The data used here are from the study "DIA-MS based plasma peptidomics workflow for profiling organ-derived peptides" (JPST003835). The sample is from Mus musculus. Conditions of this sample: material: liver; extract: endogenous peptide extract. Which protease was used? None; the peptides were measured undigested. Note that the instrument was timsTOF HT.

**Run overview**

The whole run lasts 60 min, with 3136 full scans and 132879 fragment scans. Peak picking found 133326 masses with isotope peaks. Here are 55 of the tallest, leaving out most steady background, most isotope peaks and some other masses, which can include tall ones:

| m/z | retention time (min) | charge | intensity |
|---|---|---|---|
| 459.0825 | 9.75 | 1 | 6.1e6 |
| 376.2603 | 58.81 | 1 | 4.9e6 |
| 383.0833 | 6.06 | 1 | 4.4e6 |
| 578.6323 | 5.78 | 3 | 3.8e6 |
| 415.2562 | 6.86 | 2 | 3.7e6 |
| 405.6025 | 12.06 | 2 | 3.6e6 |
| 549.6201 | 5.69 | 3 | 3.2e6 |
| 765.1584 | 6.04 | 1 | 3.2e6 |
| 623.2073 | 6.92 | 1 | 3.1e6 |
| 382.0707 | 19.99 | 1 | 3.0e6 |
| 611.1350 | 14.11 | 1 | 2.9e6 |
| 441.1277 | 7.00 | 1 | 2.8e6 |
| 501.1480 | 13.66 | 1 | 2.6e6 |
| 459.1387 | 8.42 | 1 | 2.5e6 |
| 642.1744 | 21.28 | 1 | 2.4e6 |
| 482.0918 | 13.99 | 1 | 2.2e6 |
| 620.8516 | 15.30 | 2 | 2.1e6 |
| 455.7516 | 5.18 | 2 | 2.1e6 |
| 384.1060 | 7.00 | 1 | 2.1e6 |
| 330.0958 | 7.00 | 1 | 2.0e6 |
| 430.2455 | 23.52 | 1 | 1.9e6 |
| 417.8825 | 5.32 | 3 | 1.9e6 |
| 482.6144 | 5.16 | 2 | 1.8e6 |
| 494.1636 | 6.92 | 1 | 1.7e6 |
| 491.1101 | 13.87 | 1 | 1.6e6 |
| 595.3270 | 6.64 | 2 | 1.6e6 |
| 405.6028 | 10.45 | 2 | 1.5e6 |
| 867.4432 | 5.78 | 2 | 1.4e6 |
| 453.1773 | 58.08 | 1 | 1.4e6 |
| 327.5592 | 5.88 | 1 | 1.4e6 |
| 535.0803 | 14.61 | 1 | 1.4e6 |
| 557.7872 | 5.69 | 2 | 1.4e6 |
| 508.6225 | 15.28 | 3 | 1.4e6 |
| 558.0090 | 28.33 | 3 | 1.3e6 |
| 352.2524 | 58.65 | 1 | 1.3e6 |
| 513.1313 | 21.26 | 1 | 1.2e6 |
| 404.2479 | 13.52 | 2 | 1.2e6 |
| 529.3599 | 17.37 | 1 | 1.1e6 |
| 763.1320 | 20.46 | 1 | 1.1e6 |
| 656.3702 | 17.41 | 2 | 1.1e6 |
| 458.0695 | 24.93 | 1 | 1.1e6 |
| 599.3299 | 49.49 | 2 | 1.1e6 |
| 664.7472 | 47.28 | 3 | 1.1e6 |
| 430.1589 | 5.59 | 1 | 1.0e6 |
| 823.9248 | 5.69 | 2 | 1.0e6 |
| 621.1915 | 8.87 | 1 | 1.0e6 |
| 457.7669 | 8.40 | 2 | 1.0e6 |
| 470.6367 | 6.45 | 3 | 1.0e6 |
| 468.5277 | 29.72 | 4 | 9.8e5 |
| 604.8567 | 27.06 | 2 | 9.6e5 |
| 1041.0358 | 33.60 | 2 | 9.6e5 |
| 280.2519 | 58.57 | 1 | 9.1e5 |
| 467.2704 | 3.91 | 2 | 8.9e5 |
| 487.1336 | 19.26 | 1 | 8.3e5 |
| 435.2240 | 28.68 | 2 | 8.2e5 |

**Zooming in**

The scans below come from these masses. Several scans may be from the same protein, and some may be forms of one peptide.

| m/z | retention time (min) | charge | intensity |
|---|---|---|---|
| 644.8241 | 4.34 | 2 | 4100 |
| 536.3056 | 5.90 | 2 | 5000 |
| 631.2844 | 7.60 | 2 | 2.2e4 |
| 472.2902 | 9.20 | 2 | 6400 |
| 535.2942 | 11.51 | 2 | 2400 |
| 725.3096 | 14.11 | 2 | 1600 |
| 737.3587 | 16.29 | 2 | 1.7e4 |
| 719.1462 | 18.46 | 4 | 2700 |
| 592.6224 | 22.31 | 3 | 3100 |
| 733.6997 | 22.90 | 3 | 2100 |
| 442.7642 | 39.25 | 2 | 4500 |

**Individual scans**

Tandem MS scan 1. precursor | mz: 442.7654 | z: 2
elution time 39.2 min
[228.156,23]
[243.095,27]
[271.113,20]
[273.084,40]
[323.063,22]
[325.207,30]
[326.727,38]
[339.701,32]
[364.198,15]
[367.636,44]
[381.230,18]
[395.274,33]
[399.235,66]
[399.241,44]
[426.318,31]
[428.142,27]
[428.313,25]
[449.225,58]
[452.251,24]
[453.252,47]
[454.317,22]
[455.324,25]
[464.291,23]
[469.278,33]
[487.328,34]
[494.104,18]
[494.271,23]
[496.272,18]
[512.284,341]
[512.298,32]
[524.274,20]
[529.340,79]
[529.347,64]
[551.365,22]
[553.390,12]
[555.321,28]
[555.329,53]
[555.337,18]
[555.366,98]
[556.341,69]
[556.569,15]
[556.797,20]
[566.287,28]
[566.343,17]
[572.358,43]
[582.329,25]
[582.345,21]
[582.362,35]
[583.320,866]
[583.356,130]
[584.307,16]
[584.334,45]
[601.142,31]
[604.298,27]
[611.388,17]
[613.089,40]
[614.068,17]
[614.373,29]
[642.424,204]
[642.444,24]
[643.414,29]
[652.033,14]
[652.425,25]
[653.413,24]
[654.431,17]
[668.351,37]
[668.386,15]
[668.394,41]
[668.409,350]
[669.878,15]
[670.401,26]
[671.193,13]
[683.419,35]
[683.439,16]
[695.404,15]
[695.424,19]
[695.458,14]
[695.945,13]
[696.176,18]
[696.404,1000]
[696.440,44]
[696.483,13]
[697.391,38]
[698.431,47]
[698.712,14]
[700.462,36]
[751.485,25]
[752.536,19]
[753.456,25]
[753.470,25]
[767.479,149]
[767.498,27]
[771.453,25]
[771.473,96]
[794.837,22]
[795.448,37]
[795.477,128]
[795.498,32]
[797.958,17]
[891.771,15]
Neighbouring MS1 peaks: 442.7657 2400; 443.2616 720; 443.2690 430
Potential peptides:
- [+42.0106]-AELRALVA (99%)
Protein: Electron transfer flavoprotein subunit beta (Etfb, Q9DCW4)
Marked peaks: y5 at 529.347, y6 at 642.424, y7 at 771.473, b2 at 243.095, b4 at 512.284, b5 at 583.320, b6 at 696.404, b7 at 795.477, y7-H2O at 753.456, b4-H2O at 494.271, b5-NH3 at 566.287, b6-H2O++ at 339.701, a5 at 555.329, a6 at 668.409, a7 at 767.479, int(ELR) at 399.235, int(LRAL) at 454.317

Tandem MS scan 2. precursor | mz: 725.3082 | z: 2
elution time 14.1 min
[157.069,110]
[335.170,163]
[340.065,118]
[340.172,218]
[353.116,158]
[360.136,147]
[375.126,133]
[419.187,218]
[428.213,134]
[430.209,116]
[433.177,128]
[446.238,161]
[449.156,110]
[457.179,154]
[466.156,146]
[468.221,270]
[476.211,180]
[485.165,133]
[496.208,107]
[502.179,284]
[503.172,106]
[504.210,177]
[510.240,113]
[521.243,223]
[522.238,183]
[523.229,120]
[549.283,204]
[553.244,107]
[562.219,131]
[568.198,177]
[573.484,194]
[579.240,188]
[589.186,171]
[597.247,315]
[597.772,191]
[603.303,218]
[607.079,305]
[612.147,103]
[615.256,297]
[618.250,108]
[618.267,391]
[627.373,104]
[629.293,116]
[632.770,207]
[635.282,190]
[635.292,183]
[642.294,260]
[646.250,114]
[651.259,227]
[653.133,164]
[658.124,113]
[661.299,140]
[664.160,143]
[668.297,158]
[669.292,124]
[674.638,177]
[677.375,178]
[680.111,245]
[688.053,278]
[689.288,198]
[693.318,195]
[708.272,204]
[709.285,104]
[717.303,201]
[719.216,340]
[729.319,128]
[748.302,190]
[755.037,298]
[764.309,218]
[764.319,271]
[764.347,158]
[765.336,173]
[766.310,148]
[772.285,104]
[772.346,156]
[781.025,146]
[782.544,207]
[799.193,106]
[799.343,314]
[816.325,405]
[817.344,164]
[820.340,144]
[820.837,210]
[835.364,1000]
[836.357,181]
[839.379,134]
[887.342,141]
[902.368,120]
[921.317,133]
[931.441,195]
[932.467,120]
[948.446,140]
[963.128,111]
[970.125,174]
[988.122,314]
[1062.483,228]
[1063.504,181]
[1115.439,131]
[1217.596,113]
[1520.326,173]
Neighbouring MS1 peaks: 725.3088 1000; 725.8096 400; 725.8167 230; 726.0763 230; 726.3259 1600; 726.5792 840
Potential peptides:
- EEENLAENADKMG (90%)
Protein: Ornithine aminotransferase, mitochondrial (Oat, P29758)
Marked peaks: y3 at 335.170, y5 at 521.243, y6 at 635.282, y7 at 764.319, y8 at 835.364, y9 at 948.446, y10 at 1062.483, b4 at 502.179, b5 at 615.256, b10 at 1115.439, y4-NH3 at 433.177, y5-NH3 at 504.210, y6-NH3 at 618.250, y8-H2O at 817.344, y10-NH3++ at 523.229, b5-H2O at 597.247, b6-H2O at 668.297, a3 at 360.136, int(ENLA) at 428.213

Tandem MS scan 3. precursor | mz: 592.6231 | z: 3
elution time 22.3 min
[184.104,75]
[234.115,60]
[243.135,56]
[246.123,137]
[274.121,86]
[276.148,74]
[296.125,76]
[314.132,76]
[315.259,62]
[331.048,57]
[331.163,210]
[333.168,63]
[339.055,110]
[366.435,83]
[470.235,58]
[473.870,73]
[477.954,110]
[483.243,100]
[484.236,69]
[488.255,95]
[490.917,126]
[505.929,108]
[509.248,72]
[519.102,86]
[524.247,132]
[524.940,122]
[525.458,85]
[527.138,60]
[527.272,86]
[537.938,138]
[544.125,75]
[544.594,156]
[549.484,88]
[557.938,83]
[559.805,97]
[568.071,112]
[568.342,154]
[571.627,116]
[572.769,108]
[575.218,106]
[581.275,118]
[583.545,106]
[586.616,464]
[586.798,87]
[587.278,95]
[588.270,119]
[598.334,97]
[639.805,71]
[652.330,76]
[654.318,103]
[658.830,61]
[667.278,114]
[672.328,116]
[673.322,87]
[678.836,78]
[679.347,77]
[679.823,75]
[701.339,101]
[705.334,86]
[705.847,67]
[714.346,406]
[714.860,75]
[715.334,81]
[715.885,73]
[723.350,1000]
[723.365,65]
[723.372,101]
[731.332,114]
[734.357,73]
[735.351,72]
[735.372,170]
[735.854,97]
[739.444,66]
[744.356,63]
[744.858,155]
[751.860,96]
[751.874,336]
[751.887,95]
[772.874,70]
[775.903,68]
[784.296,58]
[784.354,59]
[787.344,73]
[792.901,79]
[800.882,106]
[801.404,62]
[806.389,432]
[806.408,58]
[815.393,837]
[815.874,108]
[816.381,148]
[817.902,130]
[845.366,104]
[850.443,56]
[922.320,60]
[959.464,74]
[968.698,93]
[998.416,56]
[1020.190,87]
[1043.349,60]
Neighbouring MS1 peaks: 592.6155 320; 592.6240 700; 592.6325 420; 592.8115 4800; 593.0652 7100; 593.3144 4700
Potential peptides:
- SWWDRNLGKGGSTPSQ (90%)
Protein: Bcl2-associated agonist of cell death (Bad, Q61337)
Marked peaks: y3 at 331.163, y13++ at 658.830, y14++ at 751.874, b2 at 274.121, b4 at 575.218, b5 at 731.332, b6 at 845.366, b13++ at 723.350, b15++ at 815.393, y3-NH3 at 314.132, y8-NH3 at 744.356, b13-H2O++ at 714.346, b15-H2O++ at 806.389, a2 at 246.123, parent-H2O+++ at 586.616

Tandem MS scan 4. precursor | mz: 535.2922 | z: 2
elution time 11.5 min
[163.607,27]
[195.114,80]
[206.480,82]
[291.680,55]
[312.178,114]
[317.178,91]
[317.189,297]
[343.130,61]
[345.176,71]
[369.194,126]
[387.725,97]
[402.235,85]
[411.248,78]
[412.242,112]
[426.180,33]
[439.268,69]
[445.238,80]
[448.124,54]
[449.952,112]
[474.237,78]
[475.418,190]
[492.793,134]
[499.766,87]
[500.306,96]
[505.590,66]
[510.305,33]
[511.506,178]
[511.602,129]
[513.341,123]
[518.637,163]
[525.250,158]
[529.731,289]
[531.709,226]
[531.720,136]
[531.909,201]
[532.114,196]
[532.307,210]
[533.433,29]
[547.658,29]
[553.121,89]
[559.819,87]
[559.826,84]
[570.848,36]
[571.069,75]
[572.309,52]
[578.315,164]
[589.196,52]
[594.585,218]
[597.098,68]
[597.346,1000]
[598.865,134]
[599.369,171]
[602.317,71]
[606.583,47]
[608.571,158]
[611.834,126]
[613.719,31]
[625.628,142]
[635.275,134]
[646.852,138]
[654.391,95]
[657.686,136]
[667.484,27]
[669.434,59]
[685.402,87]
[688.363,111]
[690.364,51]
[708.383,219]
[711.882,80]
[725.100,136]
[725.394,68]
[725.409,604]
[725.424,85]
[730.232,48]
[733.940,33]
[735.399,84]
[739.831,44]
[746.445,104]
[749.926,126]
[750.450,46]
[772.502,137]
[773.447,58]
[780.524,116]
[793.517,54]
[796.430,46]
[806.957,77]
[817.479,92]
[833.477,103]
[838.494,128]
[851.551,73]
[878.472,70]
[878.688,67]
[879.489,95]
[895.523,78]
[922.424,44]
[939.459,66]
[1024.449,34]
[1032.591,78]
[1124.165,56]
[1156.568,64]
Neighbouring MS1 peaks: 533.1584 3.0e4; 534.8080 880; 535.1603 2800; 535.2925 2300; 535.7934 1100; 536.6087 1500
Potential peptides:
- SSGLQSVVHR (99%)
Protein: Casein kinase I isoform delta (Csnk1d, Q9DC28)
Marked peaks: y2 at 312.178, y3 at 411.248, y4 at 510.305, y5 at 597.346, y6 at 725.409, y7 at 838.494, y8 at 895.523, b4 at 345.176, y6-NH3 at 708.383, y8-NH3 at 878.472

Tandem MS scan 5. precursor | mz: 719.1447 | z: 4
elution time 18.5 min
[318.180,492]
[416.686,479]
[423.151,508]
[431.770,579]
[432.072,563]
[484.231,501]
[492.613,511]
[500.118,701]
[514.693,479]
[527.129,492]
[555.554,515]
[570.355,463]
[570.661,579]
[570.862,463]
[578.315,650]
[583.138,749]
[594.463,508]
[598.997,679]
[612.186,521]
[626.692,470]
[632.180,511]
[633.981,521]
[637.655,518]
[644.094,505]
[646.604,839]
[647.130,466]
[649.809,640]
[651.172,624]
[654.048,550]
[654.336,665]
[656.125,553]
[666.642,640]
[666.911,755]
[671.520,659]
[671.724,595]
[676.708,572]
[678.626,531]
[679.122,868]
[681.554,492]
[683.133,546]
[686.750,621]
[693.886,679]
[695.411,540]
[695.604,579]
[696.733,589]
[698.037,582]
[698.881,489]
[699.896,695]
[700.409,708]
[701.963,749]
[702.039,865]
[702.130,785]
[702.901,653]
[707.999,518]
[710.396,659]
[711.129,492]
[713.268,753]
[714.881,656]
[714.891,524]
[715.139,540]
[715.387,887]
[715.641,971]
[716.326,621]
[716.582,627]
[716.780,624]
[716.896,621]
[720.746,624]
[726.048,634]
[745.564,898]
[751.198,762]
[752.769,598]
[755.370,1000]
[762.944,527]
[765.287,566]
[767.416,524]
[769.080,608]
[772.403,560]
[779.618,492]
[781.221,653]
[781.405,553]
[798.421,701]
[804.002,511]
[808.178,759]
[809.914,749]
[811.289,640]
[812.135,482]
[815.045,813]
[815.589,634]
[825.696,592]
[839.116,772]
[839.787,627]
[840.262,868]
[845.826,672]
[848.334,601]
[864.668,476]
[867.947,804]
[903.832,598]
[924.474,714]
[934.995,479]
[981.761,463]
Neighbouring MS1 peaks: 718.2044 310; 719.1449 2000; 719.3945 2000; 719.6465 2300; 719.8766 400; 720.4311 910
Potential peptides: no peptide assigned

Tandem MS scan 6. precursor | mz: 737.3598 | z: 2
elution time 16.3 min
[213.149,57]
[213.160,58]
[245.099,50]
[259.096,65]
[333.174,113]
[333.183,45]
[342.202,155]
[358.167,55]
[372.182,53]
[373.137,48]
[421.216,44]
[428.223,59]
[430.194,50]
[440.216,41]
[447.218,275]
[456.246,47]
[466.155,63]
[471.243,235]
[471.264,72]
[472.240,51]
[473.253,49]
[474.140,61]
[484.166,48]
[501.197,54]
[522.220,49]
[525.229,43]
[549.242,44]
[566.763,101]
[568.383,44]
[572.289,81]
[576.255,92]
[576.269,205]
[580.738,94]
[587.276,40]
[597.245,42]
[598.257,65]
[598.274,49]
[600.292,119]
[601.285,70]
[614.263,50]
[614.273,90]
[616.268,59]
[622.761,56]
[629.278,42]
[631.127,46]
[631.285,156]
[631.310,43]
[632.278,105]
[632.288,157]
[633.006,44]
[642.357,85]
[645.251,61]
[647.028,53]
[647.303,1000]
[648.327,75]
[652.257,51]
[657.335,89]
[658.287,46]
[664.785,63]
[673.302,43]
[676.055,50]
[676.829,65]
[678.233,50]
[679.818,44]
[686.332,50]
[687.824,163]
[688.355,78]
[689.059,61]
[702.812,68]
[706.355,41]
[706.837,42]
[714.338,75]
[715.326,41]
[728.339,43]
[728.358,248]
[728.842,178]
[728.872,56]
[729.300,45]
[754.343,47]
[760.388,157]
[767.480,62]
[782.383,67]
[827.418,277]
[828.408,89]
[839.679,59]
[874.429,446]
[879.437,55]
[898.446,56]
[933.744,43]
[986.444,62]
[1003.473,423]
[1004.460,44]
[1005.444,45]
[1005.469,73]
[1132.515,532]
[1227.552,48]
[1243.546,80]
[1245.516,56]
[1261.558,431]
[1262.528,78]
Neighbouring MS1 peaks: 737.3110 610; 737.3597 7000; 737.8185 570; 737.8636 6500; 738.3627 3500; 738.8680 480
Potential peptides:
- VLEEENLAENADK (99%)
Protein: Ornithine aminotransferase, mitochondrial (Oat, P29758)
Marked peaks: y3 at 333.174, y4 at 447.218, y5 at 576.269, y6 at 647.303, y7 at 760.388, y8 at 874.429, y9 at 1003.473, y10 at 1132.515, y10++ at 566.763, y11 at 1261.558, y11++ at 631.285, y12++ at 687.824, b2 at 213.160, b3 at 342.202, b4 at 471.243, b5 at 600.292, b6 at 714.338, b7 at 827.418, b8 at 898.446, y4-NH3 at 430.194, y6-H2O at 629.278, y7-NH3++ at 372.182, y9-NH3 at 986.444, y11-H2O at 1243.546, y11-NH3++ at 622.761, parent-H2O++ at 728.358, parent-NH3++ at 728.842, int(EEN) at 373.137

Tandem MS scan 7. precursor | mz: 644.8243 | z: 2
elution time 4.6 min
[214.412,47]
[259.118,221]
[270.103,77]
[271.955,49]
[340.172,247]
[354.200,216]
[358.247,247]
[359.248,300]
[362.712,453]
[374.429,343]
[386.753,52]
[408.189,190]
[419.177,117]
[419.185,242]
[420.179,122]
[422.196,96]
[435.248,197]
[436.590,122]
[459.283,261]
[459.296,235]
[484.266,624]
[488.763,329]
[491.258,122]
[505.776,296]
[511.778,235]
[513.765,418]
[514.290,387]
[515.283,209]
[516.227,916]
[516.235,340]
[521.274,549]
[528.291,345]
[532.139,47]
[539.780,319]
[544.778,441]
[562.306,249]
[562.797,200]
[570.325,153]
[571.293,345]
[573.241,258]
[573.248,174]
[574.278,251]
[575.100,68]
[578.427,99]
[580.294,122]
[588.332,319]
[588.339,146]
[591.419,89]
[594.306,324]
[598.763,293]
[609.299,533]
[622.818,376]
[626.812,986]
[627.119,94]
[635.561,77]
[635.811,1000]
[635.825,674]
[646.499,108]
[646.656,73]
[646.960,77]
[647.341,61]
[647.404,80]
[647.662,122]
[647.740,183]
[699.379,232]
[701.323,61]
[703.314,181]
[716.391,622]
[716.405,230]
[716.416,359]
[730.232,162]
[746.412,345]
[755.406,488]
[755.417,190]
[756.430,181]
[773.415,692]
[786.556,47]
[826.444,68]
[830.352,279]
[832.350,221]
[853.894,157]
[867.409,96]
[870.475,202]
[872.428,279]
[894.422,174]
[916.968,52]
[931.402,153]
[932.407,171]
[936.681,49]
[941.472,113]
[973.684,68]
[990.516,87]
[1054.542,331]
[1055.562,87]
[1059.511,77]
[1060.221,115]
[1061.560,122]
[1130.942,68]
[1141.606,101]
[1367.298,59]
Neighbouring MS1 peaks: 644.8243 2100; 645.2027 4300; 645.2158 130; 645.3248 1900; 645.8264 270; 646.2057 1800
Potential peptides:
- TKKTEQGPPSSE (99%)
Protein: Ornithine aminotransferase, mitochondrial (Oat, P29758)
Marked peaks: y4 at 419.177, y5 at 516.227, y6 at 573.248, y7 at 701.323, y8 at 830.352, y9 at 931.402, y10 at 1059.511, y11++ at 594.306, b3 at 358.247, b4 at 459.296, b5 at 588.332, b6 at 716.391, b7 at 773.415, b8 at 870.475, b9++ at 484.266, b10 at 1054.542, b11 at 1141.606, b11++ at 571.293, b5-H2O at 570.325, b6-NH3 at 699.379, b7-H2O at 755.406, parent-H2O++ at 635.811, y9 iso1 at 932.407

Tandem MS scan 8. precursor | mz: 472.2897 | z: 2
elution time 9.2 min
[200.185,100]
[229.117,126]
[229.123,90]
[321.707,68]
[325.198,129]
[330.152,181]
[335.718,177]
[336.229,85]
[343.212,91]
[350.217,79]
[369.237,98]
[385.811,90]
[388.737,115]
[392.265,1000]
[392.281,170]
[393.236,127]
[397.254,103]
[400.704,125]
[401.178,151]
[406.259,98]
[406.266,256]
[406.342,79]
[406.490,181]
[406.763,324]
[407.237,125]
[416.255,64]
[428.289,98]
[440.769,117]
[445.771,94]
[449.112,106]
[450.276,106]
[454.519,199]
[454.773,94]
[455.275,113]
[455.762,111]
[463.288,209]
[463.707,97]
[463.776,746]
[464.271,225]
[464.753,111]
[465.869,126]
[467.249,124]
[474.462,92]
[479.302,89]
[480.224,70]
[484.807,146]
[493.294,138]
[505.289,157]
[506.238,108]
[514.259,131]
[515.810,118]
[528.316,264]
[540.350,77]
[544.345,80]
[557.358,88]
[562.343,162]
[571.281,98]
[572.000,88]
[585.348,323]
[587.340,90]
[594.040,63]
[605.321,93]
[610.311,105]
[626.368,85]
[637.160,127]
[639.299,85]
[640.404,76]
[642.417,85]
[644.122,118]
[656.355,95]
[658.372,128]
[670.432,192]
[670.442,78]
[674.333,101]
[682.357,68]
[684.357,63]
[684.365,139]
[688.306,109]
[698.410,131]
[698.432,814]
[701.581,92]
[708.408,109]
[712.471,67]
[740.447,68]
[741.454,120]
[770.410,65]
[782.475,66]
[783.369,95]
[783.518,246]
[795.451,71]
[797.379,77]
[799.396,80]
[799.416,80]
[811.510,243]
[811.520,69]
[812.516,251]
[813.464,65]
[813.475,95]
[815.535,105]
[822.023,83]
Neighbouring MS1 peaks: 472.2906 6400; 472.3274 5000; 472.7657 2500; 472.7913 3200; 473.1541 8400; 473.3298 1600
Potential peptides:
- SVRGKGLLN (90%)
Protein: Ornithine aminotransferase, mitochondrial (Oat, P29758)
Marked peaks: y4 at 416.255, y5 at 544.345, b3 at 343.212, b5 at 528.316, b6 at 585.348, b7 at 698.432, b8 at 811.510, b8++ at 406.259, y2-NH3 at 229.117, y7-NH3 at 740.447, b3-H2O at 325.198, b8-H2O++ at 397.254, a7 at 670.432, a8 at 783.518, parent-H2O++ at 463.288, parent-NH3++ at 463.776, b8 iso1 at 812.516

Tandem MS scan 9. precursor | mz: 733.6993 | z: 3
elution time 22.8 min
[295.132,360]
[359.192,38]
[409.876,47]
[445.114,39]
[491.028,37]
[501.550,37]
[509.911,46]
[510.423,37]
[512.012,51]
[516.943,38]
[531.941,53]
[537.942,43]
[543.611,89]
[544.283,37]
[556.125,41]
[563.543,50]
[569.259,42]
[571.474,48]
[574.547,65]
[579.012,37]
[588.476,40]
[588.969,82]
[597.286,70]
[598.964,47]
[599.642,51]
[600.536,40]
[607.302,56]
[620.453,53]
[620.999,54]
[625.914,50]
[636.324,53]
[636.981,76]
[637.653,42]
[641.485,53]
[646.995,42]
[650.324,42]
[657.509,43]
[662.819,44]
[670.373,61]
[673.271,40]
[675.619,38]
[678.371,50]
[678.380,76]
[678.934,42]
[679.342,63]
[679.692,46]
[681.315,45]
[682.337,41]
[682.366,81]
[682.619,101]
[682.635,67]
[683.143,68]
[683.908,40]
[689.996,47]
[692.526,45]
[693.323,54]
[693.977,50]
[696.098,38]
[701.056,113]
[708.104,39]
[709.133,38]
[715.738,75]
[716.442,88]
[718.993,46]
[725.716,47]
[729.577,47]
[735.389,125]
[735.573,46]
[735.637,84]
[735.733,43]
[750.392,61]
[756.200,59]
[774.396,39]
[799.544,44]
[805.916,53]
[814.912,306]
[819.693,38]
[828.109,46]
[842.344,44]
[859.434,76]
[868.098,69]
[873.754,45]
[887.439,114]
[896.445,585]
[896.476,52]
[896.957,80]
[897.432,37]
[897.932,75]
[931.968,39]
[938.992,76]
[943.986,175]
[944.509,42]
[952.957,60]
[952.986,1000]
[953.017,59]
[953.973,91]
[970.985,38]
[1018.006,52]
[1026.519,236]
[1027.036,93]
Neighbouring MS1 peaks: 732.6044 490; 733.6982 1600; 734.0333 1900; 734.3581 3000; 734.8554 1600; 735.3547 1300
Potential peptides:
- TSVATKKTEQGPPSSEYIFE (90%)
Protein: Ornithine aminotransferase, mitochondrial (Oat, P29758)
Marked peaks: y2 at 295.132, b4 at 359.192, b15++ at 750.392, b16++ at 814.912, b17++ at 896.445, b18++ at 952.986, b19++ at 1026.519, b17-H2O++ at 887.439, b18-H2O++ at 943.986, b19-NH3++ at 1018.006

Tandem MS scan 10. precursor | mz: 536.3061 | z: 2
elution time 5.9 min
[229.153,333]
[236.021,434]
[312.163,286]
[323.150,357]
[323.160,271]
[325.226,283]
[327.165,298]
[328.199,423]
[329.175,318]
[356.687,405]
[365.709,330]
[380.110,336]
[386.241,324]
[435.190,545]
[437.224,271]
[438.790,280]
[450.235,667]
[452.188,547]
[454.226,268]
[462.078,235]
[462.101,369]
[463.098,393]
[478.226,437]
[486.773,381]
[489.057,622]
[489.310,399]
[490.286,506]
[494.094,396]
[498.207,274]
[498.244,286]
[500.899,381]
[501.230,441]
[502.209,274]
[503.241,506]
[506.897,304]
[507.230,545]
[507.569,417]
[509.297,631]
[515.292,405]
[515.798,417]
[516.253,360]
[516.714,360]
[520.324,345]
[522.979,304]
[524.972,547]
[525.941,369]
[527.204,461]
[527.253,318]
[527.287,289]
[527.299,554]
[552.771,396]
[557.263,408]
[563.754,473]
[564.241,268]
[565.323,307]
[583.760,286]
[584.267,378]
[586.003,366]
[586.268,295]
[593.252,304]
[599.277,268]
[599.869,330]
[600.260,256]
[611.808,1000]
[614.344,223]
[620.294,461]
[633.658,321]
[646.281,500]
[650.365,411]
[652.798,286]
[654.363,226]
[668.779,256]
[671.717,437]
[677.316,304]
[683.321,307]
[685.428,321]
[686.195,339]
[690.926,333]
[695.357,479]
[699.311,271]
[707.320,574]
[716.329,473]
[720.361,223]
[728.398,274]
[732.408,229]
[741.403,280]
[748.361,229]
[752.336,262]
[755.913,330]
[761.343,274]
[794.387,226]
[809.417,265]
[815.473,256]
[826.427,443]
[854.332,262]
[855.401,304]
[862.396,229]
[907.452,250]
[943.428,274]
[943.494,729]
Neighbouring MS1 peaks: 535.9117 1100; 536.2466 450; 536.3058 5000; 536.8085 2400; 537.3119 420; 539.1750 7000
Potential peptides: no confident match

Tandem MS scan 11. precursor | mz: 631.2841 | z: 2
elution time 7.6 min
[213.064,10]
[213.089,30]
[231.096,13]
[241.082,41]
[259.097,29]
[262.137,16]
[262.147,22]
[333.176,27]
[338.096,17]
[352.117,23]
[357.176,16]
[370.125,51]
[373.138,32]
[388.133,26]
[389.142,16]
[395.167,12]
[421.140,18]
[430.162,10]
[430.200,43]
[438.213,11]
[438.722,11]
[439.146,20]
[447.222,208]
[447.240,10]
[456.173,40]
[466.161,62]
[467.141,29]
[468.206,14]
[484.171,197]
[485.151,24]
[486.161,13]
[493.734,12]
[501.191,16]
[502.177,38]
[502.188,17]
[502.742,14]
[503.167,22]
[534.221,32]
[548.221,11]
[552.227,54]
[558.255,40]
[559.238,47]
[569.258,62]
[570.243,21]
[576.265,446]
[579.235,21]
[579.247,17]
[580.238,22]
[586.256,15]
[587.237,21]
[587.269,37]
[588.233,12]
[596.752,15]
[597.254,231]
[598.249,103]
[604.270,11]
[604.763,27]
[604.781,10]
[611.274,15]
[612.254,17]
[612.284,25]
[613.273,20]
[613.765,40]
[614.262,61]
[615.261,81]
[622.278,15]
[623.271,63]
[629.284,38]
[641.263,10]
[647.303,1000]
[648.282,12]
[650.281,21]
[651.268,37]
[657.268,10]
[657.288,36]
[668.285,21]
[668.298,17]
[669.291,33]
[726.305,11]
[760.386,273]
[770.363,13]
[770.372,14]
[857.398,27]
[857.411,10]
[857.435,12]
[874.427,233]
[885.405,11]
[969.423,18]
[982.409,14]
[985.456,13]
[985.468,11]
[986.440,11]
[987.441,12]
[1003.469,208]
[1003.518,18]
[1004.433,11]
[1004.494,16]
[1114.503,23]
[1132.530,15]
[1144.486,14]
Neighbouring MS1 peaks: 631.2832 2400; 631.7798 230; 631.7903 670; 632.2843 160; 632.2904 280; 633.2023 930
Against scan 2, this peptide measures about 188.05 Da lighter. The peaks in common include scan 2's b4 and b5. Moved by the same mass: that scan's y6 to 447.222 (y4 here), y7 to 576.265 (y5 here), y8 to 647.303 (y6 here), y9 to 760.386 (y7 here), y10 to 874.427 (y8 here).
Potential peptides:
- EEENLAENADK (99%)
Protein: Ornithine aminotransferase, mitochondrial (Oat, P29758)
Marked peaks: y2 at 262.137, y3 at 333.176, y4 at 447.222, y5 at 576.265, y6 at 647.303, y7 at 760.386, y8 at 874.427, y9 at 1003.469, y10 at 1132.530, b2 at 259.097, b3 at 388.133, b4 at 502.177, b5 at 615.261, y4-NH3 at 430.200, y5-H2O at 558.255, y5-NH3 at 559.238, y6-H2O at 629.284, y8-NH3 at 857.398, y9-H2O at 985.456, y9-NH3 at 986.440, y9-NH3++ at 493.734, y10-H2O at 1114.503, b2-H2O at 241.082, b3-H2O at 370.125, b4-H2O at 484.171, b4-NH3 at 485.151, b5-H2O at 597.254, b6-H2O at 668.285, b9-H2O at 982.409, a2 at 231.096, a5 at 587.269, parent-H2O++ at 622.278, int(ENL) at 357.176, int(EEN) at 373.138, y9-NH3 iso1 at 987.441

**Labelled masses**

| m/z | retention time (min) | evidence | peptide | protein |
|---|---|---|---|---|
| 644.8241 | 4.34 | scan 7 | TKKTEQGPPSSE | Oat |
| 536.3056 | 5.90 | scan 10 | unlabelled | - |
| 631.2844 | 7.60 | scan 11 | EEENLAENADK | Oat |
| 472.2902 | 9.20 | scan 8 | SVRGKGLLN | Oat |
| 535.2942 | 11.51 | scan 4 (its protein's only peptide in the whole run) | SSGLQSVVHR | Csnk1d (rests on one peptide) |
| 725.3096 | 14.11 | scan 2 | EEENLAENADKMG | Oat |
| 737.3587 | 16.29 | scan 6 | VLEEENLAENADK | Oat |
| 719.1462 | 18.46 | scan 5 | unlabelled | - |
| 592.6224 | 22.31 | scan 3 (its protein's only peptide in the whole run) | SWWDRNLGKGGSTPSQ | Bad (rests on one peptide) |
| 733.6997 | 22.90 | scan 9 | TSVATKKTEQGPPSSEYIFE | Oat |
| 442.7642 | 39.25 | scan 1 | [+42.0106]-AELRALVA | Etfb |

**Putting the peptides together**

- Scans 2, 6, 7, 8, 9 and 11: 6 peptides of Ornithine aminotransferase, mitochondrial (Oat, P29758). These scans cover residues 26-45, 339-353 and 370-378 of its 439 residues.